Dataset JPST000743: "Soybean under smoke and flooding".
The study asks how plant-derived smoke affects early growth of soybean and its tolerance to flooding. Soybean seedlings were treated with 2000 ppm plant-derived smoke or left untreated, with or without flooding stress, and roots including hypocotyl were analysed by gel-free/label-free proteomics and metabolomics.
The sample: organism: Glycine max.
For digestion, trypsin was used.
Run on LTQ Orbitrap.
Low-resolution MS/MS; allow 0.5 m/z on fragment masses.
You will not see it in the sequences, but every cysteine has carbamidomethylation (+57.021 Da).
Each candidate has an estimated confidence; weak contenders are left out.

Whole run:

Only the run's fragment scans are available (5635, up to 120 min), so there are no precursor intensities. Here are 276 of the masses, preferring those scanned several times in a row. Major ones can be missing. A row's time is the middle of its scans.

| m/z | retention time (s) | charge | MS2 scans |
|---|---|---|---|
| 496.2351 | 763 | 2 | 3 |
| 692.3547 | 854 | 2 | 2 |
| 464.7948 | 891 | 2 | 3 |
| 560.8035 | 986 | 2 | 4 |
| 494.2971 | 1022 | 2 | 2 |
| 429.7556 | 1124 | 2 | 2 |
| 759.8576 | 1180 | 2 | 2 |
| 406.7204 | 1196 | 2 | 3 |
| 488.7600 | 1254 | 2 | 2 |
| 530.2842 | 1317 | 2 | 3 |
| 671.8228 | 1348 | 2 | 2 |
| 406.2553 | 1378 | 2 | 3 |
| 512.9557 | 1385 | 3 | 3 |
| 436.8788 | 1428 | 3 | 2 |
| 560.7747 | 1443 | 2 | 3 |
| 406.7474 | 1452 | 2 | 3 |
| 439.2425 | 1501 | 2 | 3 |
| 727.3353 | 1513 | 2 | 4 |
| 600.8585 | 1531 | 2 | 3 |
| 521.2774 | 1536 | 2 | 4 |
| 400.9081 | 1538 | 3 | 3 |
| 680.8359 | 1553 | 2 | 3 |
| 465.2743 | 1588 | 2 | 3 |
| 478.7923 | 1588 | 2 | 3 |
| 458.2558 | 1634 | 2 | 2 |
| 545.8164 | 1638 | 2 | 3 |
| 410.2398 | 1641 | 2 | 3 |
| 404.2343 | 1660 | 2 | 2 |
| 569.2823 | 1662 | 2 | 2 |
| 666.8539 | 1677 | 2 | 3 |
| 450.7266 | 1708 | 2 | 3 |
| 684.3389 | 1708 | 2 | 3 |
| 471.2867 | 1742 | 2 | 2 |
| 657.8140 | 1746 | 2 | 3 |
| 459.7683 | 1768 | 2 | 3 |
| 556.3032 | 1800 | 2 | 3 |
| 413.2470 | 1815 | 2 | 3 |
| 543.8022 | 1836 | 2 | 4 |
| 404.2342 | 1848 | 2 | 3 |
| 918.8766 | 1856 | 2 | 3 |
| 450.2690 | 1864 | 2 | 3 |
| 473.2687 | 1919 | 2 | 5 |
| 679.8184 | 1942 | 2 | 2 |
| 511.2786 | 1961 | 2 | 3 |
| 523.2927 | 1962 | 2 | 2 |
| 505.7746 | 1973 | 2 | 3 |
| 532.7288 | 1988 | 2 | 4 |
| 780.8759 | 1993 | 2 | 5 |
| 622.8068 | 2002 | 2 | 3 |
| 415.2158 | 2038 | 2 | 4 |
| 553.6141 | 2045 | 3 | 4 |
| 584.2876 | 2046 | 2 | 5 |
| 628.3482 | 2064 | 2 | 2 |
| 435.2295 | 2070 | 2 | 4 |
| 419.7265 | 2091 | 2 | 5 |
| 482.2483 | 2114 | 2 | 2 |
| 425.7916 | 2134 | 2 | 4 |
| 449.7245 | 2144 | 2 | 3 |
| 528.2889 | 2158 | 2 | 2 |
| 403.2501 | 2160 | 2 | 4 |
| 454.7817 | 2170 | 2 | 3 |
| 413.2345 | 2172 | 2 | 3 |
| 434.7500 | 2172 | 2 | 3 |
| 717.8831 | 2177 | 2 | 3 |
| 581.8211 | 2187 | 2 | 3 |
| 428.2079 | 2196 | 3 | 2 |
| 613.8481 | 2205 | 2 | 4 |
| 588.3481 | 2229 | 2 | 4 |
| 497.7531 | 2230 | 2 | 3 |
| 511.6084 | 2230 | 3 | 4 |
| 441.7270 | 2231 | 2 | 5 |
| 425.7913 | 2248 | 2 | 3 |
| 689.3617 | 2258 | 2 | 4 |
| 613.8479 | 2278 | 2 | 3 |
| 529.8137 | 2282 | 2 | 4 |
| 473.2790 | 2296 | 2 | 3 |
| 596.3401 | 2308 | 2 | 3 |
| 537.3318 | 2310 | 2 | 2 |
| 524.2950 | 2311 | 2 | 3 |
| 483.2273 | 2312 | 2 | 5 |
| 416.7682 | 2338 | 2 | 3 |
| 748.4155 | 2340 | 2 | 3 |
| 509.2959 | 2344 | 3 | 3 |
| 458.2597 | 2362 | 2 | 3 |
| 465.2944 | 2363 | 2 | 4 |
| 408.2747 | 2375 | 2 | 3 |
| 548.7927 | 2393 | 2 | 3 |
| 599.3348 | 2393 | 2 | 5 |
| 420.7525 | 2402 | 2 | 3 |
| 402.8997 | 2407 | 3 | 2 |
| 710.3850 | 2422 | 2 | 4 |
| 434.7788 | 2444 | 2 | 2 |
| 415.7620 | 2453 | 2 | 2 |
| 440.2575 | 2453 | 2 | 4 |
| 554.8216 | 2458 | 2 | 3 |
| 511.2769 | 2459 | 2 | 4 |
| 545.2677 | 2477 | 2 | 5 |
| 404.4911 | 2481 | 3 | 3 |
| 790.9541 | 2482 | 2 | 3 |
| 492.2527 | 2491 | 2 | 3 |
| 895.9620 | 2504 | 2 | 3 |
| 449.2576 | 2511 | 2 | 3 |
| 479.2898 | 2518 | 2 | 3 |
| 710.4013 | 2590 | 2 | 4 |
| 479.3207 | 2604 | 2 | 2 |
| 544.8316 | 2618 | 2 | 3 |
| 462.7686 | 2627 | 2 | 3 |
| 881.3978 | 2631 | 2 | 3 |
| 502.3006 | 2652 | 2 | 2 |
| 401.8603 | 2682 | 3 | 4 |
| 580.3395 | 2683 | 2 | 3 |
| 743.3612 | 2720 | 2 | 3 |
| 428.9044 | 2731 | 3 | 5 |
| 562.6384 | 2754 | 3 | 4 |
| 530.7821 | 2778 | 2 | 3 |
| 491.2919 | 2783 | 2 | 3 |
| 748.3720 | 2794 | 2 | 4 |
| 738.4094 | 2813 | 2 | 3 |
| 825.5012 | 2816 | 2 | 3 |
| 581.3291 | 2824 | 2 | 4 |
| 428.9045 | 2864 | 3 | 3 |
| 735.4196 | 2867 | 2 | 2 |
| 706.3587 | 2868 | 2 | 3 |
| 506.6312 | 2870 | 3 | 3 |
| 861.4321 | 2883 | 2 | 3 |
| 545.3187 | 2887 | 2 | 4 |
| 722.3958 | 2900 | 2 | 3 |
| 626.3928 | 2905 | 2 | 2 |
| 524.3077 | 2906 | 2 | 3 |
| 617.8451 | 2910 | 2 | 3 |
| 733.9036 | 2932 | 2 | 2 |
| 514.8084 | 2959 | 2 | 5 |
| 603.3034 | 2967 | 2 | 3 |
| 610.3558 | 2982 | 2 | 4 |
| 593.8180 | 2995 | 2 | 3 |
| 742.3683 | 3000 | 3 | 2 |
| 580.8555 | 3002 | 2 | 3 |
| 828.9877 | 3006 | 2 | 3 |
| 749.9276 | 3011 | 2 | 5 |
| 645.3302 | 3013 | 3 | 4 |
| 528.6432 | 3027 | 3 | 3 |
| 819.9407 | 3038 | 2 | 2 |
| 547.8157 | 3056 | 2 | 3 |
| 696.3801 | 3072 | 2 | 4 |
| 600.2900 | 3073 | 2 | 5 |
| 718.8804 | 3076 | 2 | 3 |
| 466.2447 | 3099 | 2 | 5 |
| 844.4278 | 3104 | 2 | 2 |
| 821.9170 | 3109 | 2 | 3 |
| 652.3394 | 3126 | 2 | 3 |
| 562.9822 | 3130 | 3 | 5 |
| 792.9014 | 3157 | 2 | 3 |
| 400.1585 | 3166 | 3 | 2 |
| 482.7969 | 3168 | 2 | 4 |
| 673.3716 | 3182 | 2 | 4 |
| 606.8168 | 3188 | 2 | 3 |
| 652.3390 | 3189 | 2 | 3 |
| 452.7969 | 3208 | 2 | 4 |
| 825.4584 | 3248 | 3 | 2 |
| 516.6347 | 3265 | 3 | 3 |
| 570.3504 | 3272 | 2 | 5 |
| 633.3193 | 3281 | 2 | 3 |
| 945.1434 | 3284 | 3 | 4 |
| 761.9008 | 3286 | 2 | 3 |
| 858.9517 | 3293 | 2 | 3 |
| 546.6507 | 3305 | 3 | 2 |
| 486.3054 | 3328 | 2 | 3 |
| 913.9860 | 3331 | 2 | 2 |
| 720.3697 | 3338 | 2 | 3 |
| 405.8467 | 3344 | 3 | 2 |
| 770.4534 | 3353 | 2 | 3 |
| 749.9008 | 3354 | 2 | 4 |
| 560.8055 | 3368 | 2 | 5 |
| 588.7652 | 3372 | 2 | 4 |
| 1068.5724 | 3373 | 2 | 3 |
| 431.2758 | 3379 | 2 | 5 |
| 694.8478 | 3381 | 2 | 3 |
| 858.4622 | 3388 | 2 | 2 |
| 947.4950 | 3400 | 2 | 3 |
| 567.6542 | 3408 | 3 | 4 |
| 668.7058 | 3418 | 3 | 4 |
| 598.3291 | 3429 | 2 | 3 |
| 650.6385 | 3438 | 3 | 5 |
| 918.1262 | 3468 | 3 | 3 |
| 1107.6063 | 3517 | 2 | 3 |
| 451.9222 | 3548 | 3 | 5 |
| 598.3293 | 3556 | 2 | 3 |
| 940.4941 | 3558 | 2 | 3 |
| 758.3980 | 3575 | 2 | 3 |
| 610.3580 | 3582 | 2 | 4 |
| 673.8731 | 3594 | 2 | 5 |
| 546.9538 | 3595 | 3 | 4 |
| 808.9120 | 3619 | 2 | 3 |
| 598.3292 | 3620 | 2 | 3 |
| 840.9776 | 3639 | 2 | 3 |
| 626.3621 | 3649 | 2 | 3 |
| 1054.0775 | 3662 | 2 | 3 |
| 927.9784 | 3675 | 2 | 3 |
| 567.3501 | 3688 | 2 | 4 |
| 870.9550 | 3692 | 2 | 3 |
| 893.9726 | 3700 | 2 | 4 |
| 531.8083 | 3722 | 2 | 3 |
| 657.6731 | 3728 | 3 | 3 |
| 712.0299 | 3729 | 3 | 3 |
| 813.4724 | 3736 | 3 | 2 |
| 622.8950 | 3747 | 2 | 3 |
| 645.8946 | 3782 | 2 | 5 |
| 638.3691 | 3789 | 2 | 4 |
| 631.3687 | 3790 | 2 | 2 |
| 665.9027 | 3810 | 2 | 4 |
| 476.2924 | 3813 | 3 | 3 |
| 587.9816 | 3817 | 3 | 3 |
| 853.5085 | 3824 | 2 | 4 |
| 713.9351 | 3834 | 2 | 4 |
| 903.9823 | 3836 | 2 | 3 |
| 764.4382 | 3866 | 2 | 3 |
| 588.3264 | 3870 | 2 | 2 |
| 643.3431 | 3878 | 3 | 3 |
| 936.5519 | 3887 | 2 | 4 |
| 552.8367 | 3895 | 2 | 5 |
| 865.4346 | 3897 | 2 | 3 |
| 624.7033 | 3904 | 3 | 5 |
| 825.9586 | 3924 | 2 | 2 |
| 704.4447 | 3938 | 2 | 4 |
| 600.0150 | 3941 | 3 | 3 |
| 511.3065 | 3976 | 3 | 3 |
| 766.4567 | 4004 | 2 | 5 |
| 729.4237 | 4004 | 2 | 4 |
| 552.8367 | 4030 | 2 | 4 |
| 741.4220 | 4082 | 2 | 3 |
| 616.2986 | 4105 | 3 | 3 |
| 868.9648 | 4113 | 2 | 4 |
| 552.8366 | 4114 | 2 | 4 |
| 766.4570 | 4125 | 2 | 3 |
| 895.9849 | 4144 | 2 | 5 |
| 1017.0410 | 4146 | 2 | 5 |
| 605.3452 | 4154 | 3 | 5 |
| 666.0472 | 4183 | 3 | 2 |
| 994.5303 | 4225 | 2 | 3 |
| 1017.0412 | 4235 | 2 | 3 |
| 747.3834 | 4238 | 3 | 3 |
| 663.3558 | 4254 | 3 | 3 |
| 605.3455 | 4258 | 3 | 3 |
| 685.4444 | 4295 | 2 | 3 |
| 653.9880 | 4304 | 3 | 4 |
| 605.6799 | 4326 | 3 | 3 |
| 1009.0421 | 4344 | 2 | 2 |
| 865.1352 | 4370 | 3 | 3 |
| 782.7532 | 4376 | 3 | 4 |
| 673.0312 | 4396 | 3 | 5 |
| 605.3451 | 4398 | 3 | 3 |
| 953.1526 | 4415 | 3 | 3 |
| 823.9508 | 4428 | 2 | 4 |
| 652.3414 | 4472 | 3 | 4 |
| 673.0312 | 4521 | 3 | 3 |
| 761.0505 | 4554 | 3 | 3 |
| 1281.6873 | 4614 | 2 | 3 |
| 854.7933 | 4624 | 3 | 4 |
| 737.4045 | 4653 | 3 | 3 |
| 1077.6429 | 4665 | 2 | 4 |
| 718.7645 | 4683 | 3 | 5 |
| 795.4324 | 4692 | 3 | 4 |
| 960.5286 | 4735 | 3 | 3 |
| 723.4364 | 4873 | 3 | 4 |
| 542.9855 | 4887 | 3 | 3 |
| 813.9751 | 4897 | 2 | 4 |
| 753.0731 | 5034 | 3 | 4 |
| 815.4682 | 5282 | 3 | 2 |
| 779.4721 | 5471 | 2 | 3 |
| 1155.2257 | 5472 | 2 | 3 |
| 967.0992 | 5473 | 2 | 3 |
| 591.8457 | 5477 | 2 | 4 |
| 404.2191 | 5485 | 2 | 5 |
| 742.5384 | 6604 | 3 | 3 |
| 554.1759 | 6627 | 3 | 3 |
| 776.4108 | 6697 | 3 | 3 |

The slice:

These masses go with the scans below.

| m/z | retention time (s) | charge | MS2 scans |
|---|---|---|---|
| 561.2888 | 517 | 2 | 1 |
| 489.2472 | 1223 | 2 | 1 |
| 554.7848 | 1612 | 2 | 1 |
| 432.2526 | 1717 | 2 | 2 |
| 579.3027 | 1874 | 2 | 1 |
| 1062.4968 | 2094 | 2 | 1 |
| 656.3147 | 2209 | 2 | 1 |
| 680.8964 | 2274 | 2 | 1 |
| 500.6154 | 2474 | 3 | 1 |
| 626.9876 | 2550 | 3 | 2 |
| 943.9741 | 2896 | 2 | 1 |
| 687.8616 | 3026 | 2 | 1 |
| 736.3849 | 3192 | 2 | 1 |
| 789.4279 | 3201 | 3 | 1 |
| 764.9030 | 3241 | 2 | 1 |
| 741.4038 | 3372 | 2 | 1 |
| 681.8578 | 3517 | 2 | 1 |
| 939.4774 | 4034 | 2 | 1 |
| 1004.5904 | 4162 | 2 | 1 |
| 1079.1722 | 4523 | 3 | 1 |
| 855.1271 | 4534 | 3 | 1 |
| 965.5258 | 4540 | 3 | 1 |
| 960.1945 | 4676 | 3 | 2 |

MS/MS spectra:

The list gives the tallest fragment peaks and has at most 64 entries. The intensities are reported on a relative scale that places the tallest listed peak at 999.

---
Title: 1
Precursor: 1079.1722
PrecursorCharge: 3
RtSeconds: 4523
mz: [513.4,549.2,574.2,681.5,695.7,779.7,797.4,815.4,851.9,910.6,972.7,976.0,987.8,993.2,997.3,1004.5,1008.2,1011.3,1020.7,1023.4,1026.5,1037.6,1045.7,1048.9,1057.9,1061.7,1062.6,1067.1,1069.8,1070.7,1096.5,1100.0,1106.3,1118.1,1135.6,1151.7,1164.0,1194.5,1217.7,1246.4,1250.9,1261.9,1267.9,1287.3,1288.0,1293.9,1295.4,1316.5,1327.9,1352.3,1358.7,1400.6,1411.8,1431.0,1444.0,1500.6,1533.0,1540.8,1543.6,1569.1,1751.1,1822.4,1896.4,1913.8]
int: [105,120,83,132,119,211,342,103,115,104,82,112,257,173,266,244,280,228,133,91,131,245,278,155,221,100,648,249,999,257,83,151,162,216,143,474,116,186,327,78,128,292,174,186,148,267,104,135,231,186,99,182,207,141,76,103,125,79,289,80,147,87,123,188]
Candidates: no reliable match

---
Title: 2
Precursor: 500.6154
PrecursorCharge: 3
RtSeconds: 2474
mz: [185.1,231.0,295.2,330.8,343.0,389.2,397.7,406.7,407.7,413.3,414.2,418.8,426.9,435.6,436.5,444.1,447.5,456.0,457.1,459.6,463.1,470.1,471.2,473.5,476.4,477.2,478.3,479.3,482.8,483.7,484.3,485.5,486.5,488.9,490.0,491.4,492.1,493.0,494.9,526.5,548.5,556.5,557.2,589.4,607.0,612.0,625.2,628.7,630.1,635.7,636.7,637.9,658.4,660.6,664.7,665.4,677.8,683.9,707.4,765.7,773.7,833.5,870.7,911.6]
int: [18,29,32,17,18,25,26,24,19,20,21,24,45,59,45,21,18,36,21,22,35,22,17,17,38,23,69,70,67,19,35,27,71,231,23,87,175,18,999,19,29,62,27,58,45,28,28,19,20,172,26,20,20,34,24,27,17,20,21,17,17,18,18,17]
Candidates:
  DDGTLKPLAIELSK, 99%
Fragment ions: precursor-H2O+++ (494.9); y12++ (635.7); y10++ (556.5); y5+ (589.4); y11++ (607.0); y4+ (476.4); b5-H2O+ (484.3); y6+ (660.6); b4+ (389.2)

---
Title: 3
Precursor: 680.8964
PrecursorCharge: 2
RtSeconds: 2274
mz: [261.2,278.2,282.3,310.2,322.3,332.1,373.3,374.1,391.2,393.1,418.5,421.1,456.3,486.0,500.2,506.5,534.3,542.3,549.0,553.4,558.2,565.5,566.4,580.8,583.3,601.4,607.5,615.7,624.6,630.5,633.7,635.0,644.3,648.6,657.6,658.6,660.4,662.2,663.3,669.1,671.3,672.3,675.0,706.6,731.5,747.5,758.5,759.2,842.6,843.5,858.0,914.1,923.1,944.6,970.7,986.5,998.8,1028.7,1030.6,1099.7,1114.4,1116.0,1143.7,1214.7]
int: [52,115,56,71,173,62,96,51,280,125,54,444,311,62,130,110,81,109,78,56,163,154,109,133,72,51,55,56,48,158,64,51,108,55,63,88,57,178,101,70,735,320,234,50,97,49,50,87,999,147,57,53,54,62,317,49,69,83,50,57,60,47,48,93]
Candidates:
  YNIKPDLVSLAK, 99%
Fragment ions: y8+ (842.6); y9+ (970.7); b3+ (391.2); y6+ (630.5); y8+ isotope (843.5); b2+ (278.2); b6+ (731.5); b3-H2O+ or y7++ (373.3); b11+ (1214.7); y9++ (486.0); y4+ (418.5); b2-NH3+ (261.2); b9+ (1030.6); b10+ (1143.7)

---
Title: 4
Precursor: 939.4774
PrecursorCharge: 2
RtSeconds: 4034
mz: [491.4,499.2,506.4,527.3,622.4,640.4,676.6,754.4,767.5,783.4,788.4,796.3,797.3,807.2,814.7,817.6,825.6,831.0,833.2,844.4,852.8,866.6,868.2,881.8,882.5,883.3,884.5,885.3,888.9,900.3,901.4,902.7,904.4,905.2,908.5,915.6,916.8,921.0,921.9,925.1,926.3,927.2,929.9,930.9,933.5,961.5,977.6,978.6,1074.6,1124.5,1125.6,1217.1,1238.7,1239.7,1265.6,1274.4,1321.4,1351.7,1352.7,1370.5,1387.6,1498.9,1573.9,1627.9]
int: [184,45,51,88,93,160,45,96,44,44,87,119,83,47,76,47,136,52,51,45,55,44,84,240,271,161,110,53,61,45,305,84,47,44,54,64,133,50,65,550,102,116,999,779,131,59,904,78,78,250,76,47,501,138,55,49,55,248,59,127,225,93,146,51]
Candidates:
  YSEFINFPIYIWASK, 99%
Fragment ions: y8+ (977.6); y10+ (1238.7); b7+ (901.4); y9+ (1124.5); y11+ (1351.7); b11+ (1387.6); y4+ (491.4); b7-H2O+ (883.3); b5+ (640.4); b12+ (1573.9); y10+ isotope (1239.7); b6+ (754.4); y12+ (1498.9); b5-H2O+ (622.4); b4+ (527.3); y8+ isotope (978.6); y9+ isotope (1125.6); y13++ (814.7); y11+ isotope (1352.7); b10+ (1274.4); y11++ (676.6); a4+ (499.2); y6+ (767.5)

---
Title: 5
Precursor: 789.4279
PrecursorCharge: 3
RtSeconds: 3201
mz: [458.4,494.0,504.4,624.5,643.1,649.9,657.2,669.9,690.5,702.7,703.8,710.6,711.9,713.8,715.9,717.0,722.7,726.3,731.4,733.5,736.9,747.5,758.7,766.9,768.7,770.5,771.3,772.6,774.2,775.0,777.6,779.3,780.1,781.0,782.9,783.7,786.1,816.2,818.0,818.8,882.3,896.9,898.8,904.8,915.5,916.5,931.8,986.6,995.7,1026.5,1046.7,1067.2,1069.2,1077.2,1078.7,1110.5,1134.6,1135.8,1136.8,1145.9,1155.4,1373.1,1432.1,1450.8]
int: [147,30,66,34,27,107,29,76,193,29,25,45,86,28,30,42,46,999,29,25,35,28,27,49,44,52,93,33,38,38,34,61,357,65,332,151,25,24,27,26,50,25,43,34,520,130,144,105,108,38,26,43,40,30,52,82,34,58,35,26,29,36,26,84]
Candidates:
  LFPHLFGQPSAALAPSGAVQTQK isolated at M+1, 90%
Fragment ions: b14++ (726.3); y9+ (915.5); b13++ (690.5); y9++ (458.4); b19++ (931.8); y9+ isotope (916.5); b20++ or y20-H2O++ (995.7); y10+ (986.6); b14+ (1450.8); b22++ (1110.5); y4+ (504.4); y16++ (777.6); y7+ (731.4); b16++ (818.0)

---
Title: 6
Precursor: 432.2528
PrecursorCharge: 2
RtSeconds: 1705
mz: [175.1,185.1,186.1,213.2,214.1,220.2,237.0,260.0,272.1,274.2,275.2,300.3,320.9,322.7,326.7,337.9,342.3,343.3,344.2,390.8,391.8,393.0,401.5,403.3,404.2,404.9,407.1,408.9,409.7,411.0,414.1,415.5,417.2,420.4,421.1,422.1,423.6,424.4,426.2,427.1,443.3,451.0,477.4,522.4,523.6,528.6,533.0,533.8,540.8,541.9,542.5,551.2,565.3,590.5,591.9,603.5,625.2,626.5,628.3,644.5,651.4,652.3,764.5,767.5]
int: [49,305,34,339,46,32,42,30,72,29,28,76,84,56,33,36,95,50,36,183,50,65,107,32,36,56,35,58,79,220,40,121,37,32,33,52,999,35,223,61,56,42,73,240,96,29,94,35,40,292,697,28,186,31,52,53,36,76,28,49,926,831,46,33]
Candidates:
  VLETFVR, 95%
Fragment ions: precursor-H2O++ (423.6); y5+ (651.4); b2+ (213.2); a2+ (185.1); y4+ (522.4); b3+ (342.3); b4+ (443.3); y1+ (175.1); y6+ (764.5); y3-H2O+ (403.3); y2+ (274.2)

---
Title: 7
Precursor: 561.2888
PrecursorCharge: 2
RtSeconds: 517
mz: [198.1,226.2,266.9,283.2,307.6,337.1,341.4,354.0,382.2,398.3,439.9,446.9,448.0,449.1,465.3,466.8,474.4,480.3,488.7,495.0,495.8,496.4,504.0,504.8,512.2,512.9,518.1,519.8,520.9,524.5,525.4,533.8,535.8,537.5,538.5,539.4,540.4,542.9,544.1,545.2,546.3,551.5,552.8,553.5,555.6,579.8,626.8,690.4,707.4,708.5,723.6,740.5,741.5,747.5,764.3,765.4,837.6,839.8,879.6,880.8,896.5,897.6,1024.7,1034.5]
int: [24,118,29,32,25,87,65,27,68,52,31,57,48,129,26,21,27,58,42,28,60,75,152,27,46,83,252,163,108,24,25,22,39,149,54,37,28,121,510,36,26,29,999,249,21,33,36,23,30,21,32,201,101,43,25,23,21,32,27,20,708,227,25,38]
Candidates:
  PQGVNNNGPPK, 99%
Fragment ions: y9+ (896.5); y9+ isotope (897.6); y7+ (740.5); y9++ (449.1); b2+ (226.2); y7+ isotope (741.5); y10++ (512.9); b5+ (496.4); b4+ (382.2); y3+ (341.4); y4+ (398.3); b3+ (283.2); b7-NH3+ (707.4); y10+ (1024.7); b8-NH3+ (764.3); a2+ (198.1)

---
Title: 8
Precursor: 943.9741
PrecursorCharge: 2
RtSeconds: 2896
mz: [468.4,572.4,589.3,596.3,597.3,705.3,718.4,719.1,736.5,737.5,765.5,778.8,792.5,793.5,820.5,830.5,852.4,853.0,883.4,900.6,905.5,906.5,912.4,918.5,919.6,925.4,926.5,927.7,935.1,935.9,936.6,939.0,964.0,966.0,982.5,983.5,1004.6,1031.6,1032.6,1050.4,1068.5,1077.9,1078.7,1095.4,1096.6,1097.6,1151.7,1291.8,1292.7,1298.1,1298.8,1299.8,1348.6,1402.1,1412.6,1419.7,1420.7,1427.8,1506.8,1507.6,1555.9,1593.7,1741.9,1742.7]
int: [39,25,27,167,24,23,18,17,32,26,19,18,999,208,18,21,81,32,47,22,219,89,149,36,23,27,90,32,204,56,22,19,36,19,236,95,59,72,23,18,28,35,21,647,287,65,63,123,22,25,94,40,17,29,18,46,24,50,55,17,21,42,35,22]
Candidates:
  LAM[Oxidation]QEFM[Oxidation]VLPVGASSFK, 99%
Fragment ions: y8+ (792.5); b8+ (982.5); y9+ (905.5); y8+ isotope (793.5); precursor-H2O++ (935.1); y6+ (596.3); b11+ (1291.8); b8+ isotope (983.5); y12+ (1298.8); y9+ isotope (906.5); y15++ (852.4); y11+ (1151.7); y10+ (1004.6); b14+ (1506.8); y13+ (1427.8); b7+ (883.4); b13+ (1419.7); b15+ (1593.7); y12+ isotope (1299.8); y4+ (468.4); b6+ (736.5); b5+ (589.3); b5-NH3+ (572.4); y6+ isotope (597.3); b13+ isotope (1420.7); b11+ isotope (1292.7); y14+ (1555.9); b6-H2O+ (718.4); b12+ (1348.6)

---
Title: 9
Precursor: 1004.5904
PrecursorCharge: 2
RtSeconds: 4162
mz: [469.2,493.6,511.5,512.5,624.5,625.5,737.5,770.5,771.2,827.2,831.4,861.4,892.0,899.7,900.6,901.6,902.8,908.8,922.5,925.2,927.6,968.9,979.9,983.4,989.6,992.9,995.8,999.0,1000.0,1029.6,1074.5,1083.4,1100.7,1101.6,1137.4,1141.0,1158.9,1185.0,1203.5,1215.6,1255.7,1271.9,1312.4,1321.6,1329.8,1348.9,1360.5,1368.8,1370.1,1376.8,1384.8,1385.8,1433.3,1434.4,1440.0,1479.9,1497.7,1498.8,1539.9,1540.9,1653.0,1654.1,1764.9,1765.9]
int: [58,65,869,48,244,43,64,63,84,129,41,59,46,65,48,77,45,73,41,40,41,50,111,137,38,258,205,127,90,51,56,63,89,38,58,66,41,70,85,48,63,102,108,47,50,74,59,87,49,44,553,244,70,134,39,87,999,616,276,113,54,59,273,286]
Candidates:
  LIELPLTQAEYLLPGLPK, 99%
Fragment ions: b13+ (1497.7); y5+ (511.5); b13+ isotope (1498.8); b12+ (1384.8); b16+ isotope (1765.9); y14+ (1539.9); b16+ (1764.9); b12+ isotope (1385.8); y6+ (624.5); precursor-H2O++ (995.8); y15++ (827.2); y14+ isotope (1540.9); b11+ (1271.9); y10+ (1100.7); b13-H2O+ (1479.9); b8+ (908.8); y7+ (737.5); y14++ (770.5); y15+ isotope (1654.1); b4+ (469.2); y15+ (1653.0); y9+ (1029.6); y12+ (1329.8); y5+ isotope (512.5); y6+ isotope (625.5); y10+ isotope (1101.6)

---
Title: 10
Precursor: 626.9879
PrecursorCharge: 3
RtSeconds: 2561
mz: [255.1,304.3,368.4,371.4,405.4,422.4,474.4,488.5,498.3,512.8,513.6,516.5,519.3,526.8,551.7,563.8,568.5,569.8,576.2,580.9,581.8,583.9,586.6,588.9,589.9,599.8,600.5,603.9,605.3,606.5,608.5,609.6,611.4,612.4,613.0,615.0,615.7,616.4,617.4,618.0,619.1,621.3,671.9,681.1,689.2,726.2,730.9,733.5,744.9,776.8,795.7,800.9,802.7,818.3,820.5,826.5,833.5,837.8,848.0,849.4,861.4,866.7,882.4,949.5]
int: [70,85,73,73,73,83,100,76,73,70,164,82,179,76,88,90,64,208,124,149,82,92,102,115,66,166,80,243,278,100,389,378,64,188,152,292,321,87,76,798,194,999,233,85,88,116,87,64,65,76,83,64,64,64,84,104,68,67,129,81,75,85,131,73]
Candidates:
  IVCTLGPASRSVEMTEK isolated at M+1, 95%
Fragment ions: b12++ (621.3); y11++ (618.0); y10++ (569.8); b12-H2O++ (612.4); b10-H2O++ (519.3); b4+ (474.4); a6+ (616.4); b16++ (866.7); y15++ (833.5)

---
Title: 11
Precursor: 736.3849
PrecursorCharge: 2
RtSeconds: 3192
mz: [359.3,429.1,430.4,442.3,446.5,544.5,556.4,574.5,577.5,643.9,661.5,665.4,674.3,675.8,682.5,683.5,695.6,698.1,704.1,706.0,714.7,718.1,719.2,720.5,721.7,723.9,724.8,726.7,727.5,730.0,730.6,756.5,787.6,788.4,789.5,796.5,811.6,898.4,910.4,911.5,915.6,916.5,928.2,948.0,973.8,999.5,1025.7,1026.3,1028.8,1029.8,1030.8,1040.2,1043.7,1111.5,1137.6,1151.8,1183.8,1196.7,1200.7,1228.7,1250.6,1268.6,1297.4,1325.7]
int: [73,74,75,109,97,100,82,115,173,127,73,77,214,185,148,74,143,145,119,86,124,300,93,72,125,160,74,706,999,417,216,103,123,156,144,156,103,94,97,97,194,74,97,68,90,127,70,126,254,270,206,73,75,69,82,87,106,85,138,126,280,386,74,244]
Candidates:
  DGVAVDDLIQGLEK, 99%
Fragment ions: precursor-H2O++ (727.5); b13+ (1325.7); y8+ (915.6); y11+ (1200.7); y5+ (574.5); b5+ (442.3); y11-NH3+ (1183.8); y4+ (446.5); b9+ (898.4); b12+ (1196.7); y5-H2O+ or y10-H2O++ (556.4); y8+ isotope (916.5); y10-H2O+ (1111.5)

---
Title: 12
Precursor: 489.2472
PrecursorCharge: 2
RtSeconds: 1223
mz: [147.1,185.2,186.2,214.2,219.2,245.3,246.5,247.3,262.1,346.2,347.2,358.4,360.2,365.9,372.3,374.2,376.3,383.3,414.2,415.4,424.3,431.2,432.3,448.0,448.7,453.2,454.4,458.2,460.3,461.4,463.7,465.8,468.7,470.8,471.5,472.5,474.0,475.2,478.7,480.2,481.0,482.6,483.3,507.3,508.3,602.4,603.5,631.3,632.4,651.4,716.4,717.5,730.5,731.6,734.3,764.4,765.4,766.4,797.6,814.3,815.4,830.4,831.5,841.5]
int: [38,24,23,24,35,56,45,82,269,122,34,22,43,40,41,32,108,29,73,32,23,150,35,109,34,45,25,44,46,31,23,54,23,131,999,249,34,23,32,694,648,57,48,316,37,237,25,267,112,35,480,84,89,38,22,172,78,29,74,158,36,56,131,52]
Candidates:
  FNNMPQVK, 99%
Fragment ions: y4+ (471.5); precursor-H2O++ (480.2); y6+ (716.4); b4+ (507.3); b2+ (262.1); y4+ isotope (472.5); y5+ (602.4); b7+ (831.5); b3+ (376.3); y6+ isotope (717.5); y7+ (830.4); y1+ (147.1); b4+ isotope (508.3); y5+ isotope (603.5)

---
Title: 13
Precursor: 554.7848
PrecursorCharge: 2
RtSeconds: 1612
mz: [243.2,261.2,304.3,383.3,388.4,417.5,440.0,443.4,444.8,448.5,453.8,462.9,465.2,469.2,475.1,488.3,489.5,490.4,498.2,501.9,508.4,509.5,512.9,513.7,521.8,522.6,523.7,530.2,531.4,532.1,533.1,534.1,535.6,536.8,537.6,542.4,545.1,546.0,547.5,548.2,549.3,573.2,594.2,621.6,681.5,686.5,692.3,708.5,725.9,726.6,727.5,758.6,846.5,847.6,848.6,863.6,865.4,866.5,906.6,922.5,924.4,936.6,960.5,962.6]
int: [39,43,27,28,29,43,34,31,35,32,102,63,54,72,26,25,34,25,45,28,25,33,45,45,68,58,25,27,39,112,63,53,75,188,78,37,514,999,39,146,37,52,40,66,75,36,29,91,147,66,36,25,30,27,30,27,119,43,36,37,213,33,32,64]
Candidates:
  LASESGFLER, 98%
Fragment ions: precursor-H2O++ (546.0); y8+ (924.4); y8-H2O++ (453.8); y6+ (708.5); b7+ (692.3); b4-H2O+ (383.3); y2+ (304.3); b5+ (488.3)

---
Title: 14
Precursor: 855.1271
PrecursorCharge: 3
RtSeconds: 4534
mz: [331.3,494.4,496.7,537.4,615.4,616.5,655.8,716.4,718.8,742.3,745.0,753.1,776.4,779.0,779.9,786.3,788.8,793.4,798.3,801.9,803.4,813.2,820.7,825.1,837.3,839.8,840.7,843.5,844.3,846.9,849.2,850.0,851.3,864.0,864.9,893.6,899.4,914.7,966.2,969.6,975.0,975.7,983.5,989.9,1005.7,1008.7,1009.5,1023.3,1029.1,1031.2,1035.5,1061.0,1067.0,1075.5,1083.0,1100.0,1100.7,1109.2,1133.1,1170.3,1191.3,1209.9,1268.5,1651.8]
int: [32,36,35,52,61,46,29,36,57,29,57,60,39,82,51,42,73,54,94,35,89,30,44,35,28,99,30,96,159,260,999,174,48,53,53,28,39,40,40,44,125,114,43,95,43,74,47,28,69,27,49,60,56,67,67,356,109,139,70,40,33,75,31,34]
Candidates:
  FSIPGISPGIIFTGTPLEIEFAEK, 90%
Fragment ions: precursor-H2O+++ (849.2); b21-H2O++ or y21-H2O++ (1100.0); y18++ (975.0); y14++ (798.3); b15++ (745.0); b10+ (969.6); b18++ (914.7); y4+ (494.4)

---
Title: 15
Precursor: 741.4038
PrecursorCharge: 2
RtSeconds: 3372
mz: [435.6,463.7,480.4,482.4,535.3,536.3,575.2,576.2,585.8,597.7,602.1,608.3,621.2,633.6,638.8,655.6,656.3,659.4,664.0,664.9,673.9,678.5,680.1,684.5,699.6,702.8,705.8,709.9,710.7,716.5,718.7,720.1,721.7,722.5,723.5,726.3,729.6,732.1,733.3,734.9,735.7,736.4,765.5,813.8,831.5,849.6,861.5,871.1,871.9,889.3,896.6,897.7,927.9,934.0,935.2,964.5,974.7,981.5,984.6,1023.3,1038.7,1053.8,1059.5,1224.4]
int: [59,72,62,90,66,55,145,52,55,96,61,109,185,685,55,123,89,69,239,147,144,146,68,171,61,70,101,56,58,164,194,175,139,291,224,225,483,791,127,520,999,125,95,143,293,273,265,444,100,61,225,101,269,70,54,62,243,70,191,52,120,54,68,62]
Candidates:
  SGISYIDIPITFR, 99%
Fragment ions: precursor-H2O++ (732.1); y5+ (633.6); y6-NH3+ (729.6); b8-H2O+ (831.5); b8+ (849.6); y7+ (861.5); y8+ (974.7); b10+ (1059.5); a5+ (480.4)

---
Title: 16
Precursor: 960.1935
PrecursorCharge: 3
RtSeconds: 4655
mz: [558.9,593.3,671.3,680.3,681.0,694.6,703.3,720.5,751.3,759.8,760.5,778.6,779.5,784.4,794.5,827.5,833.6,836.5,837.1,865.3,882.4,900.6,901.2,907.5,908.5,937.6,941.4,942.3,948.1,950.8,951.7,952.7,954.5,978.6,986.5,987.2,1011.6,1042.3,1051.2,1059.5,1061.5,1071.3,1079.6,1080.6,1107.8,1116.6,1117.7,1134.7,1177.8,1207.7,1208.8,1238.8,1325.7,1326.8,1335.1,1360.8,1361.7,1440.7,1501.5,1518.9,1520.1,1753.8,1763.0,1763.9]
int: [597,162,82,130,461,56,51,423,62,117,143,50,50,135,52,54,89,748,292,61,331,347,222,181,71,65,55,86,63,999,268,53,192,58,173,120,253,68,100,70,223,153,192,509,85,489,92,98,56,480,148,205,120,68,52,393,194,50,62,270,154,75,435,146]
Candidates:
  IPIEVLLEATKPTLPFPWLPETDMK, 99%
Fragment ions: y16++ (950.8); y14++ (836.5); y9++ (558.9); b19++ (1080.6); y9+ (1116.6); b11+ (1207.7); y11++ (681.0); b16+ (1763.0); y11+ (1360.8); y15++ (900.6); b16++ (882.4); b14+ (1518.9); b10-H2O+ (1061.5); y11+ isotope (1361.7); b10+ (1079.6); precursor-H2O+++ (954.5); b8+ (907.5); y17++ (986.5); b19-H2O++ (1071.3); b11+ isotope (1208.8); b16+ isotope (1763.9); y23-H2O++ (1325.7); b14++ (759.8); y18++ (1051.2); y9+ isotope (1117.7); y19++ (1107.8); b8+ isotope (908.5); b9+ (978.6); y14-H2O++ (827.5); b7+ (778.6)

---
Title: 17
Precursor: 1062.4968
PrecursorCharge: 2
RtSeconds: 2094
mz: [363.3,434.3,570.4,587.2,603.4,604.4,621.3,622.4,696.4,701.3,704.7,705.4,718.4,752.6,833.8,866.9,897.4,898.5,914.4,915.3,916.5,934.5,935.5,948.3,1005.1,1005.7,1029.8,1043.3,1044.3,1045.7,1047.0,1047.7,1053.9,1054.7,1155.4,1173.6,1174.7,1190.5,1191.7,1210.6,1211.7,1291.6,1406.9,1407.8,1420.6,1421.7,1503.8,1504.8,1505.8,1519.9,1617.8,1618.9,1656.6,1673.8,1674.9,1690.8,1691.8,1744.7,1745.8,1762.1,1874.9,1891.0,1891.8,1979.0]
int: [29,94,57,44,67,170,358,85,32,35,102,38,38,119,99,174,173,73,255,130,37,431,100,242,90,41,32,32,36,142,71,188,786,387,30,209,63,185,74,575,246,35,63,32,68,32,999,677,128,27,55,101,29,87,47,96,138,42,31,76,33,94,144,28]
Candidates:
  DNYNNPPVYITENGVAESK, 99%
Fragment ions: y14+ (1503.8); precursor-H2O++ (1053.9); y14+ isotope (1504.8); y11+ (1210.6); y9+ (934.5); b5+ (621.3); b8+ (914.4); y11+ isotope (1211.7); y17++ (948.3); b10-NH3+ (1173.6); y10+ (1047.7); b10+ (1190.5); y16++ (866.9); b8-NH3+ (897.4); b5-NH3+ (604.4); b8+ isotope (915.3); y14++ (752.6); y9+ isotope (935.5); b15+ (1690.8); y4+ (434.3); b17+ (1891.0); y18++ (1005.1); b15-NH3+ (1673.8); b5+ isotope (622.4); b10+ isotope (1191.7); b8-NH3+ isotope (898.5); b12+ (1420.6); b5-H2O+ (603.4); b10-NH3+ isotope (1174.7); y13+ (1406.9); y15+ (1617.8); b15-NH3+ isotope (1674.9); b16-NH3+ (1744.7); b6+ (718.4); b6-NH3+ (701.3); y13+ isotope (1407.8); b12+ isotope (1421.7); b16-NH3+ isotope (1745.8); y3+ (363.3)

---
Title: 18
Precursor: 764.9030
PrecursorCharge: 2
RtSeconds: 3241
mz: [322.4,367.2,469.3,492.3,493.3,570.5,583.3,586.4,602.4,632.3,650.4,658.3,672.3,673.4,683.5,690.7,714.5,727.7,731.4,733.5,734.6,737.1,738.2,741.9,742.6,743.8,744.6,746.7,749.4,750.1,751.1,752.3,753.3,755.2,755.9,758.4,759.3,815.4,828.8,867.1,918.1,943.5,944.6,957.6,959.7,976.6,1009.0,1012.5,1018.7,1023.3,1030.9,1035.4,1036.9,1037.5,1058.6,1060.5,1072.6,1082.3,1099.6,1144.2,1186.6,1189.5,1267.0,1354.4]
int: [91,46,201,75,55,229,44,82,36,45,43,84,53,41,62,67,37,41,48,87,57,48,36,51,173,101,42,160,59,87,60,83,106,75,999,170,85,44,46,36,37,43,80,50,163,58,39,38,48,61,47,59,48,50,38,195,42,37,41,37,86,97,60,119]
Candidates:
  AVATSSSELLTFFR, 99%
Fragment ions: precursor-H2O++ (755.9); y4+ (570.5); y3+ (469.3); b11+ (1060.5); b10+ (959.7); b12-H2O+ (1189.5); y2+ (322.4); b8+ (733.5); y10+ (1186.6); b7-H2O+ (586.4); y5+ (683.5); y9+ (1099.6); y8+ (1012.5)

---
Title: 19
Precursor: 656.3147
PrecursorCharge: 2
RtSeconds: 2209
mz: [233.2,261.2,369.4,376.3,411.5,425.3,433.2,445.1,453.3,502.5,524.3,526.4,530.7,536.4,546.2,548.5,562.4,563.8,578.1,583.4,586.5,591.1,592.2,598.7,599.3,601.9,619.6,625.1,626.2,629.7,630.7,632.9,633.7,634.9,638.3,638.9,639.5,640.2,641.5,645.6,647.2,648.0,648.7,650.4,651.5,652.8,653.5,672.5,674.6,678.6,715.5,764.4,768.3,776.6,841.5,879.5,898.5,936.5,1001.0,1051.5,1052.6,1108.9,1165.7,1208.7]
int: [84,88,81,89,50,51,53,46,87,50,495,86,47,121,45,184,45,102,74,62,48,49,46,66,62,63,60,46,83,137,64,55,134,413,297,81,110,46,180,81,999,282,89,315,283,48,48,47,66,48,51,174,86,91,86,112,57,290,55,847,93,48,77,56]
Candidates:
  LFDGDIDNQFK, 99%
Fragment ions: precursor-H2O++ (647.2); y9+ (1051.5); y8+ (936.5); b5+ (548.5); y6+ (764.4); y4+ (536.4); y7+ (879.5); y9+ isotope (1052.6); b7+ (776.6); b3+ (376.3); b2+ (261.2); y9++ (526.4); a2+ (233.2); b10+ (1165.7); b4+ (433.2)

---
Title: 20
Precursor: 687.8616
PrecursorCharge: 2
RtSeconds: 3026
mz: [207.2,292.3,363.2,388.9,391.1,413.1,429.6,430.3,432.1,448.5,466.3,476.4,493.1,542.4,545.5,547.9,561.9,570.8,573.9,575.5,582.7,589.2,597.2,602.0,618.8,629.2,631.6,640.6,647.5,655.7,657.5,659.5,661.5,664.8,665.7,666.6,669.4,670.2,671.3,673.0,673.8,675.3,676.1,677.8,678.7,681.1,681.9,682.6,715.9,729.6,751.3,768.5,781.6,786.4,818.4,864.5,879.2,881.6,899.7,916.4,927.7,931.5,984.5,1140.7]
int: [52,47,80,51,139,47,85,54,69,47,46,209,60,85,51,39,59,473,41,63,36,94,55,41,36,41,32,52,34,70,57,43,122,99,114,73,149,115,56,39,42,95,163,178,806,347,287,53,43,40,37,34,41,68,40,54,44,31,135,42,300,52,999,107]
Candidates:
  SFGVGPQLIWDR, 99%
Fragment ions: y8+ (984.5); precursor-H2O++ (678.7); y10++ (570.8); y7+ (927.7); y3+ (476.4); b4+ (391.1); b9+ (899.7); y10+ (1140.7); y4+ (589.2); y9++ (542.4); a4+ (363.2); b8+ (786.4); b5-H2O+ (430.3); a2+ (207.2); b6+ (545.5); b3+ (292.3); b5+ (448.5); b8-H2O+ (768.5); b9-H2O+ (881.6)

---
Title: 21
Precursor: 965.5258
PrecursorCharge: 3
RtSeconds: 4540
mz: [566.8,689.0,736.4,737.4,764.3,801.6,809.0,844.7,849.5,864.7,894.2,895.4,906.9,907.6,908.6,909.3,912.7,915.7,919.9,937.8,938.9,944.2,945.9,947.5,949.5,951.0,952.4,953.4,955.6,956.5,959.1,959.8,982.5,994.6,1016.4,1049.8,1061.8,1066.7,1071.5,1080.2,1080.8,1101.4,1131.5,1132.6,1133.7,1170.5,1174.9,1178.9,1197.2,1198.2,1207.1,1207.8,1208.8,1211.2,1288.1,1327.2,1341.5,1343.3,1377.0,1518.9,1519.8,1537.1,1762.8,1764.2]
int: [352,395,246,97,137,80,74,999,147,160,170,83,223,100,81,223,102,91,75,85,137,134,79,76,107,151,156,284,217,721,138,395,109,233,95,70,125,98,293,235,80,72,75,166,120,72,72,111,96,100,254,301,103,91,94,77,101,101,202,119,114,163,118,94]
Relative to scan 16, this peptide measures about 16.00 Da heavier. Shared peaks include that scan's b8+, b11+, b14+ and b19++. Moved by the same mass, divided by the ion's charge: scan 16's y9+ to 1132.6, y9++ to 566.8, y11++ to 689.0, y14++ to 844.7, y16++ to 959.1.
Candidates:
  IPIEVLLEATKPTLPFPWLPETDM[Oxidation]K, 90%
Fragment ions: y14++ (844.7); y11++ (689.0); precursor-H2O+++ (959.8); y9++ (566.8); b11+ (1207.8); y6+ (736.4); b19++ (1080.2); y17++ (994.6); y9+ (1132.6); y7+ (849.5); y16++ (959.1); y9+ isotope (1133.7); b14+ (1518.9); b14+ isotope (1519.8); b11+ isotope (1208.8); b8+ (907.6); y6+ isotope (737.4)

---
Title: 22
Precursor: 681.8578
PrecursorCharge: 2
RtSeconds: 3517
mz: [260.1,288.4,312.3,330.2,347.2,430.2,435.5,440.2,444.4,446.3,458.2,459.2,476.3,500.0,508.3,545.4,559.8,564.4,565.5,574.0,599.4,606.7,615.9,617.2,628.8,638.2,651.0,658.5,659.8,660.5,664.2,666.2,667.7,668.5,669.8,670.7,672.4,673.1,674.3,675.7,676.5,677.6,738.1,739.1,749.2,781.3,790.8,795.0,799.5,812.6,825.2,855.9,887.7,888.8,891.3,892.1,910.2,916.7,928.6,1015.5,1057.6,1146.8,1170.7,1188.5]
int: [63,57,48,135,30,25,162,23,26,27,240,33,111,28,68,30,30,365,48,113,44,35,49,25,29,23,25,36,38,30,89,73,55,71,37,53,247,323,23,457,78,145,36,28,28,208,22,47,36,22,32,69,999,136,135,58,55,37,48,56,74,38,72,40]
Candidates:
  ESMQPLLEFLR, 99%
Fragment ions: y7+ (887.7); y4+ (564.4); precursor-H2O++ (673.1); b4-H2O+ (458.2); y3+ or y7-H2O++ (435.5); y5+ (677.6); y7+ isotope (888.8); b3-H2O+ (330.2); y9++ (574.0); b4+ (476.3); b9-H2O+ (1057.6); b10-H2O+ (1170.7); b6-H2O+ (668.5); y2+ (288.4); y4+ isotope (565.5); b8+ (928.6); y9+ (1146.8); a6+ (658.5); b7+ (799.5); a5+ (545.4); y5-NH3+ (660.5); y7++ (444.4)

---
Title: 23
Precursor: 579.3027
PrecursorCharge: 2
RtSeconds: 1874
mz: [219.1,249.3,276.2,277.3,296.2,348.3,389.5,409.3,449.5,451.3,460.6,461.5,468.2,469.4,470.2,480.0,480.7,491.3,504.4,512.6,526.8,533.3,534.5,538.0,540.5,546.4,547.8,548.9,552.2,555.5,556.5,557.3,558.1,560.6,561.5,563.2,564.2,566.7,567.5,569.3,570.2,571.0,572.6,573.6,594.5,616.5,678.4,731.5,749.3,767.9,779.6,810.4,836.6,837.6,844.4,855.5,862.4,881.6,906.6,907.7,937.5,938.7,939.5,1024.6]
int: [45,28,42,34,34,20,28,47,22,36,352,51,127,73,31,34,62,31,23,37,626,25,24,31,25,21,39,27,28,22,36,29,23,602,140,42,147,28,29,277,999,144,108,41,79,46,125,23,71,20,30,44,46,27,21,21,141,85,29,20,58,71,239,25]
Candidates:
  PVVIANCGQLS, 99%
Fragment ions: precursor-H2O++ (570.2); b9+ (939.5); y5+ (564.2); y8+ (862.4); y6+ (678.4); b6+ (594.5); y7+ (749.3); b4+ (409.3); y2+ (219.1); b3+ (296.2); y8-H2O+ (844.4)

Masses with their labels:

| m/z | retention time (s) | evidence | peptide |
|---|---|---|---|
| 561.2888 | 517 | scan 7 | PQGVNNNGPPK |
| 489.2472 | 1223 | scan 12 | FNNMPQVK |
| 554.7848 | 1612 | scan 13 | LASESGFLER |
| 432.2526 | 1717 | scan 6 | VLETFVR |
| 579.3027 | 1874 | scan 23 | PVVIANCGQLS |
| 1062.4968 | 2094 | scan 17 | DNYNNPPVYITENGVAESK |
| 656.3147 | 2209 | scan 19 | LFDGDIDNQFK |
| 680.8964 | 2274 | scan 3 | YNIKPDLVSLAK |
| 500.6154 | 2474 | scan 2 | DDGTLKPLAIELSK |
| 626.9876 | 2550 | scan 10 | IVCTLGPASRSVEMTEK isolated at M+1 |
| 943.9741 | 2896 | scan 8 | LAM[Oxidation]QEFM[Oxidation]VLPVGASSFK |
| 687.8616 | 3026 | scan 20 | SFGVGPQLIWDR |
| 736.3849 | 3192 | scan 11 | DGVAVDDLIQGLEK |
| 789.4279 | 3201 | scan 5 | LFPHLFGQPSAALAPSGAVQTQK isolated at M+1 |
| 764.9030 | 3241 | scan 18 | AVATSSSELLTFFR |
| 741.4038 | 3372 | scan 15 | SGISYIDIPITFR |
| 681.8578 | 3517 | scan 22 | ESMQPLLEFLR |
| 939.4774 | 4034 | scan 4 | YSEFINFPIYIWASK |
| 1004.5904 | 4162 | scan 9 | LIELPLTQAEYLLPGLPK |
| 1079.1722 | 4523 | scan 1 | no label |
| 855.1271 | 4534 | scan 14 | FSIPGISPGIIFTGTPLEIEFAEK |
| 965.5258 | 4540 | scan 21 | IPIEVLLEATKPTLPFPWLPETDM[Oxidation]K |
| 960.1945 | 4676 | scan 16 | IPIEVLLEATKPTLPFPWLPETDMK |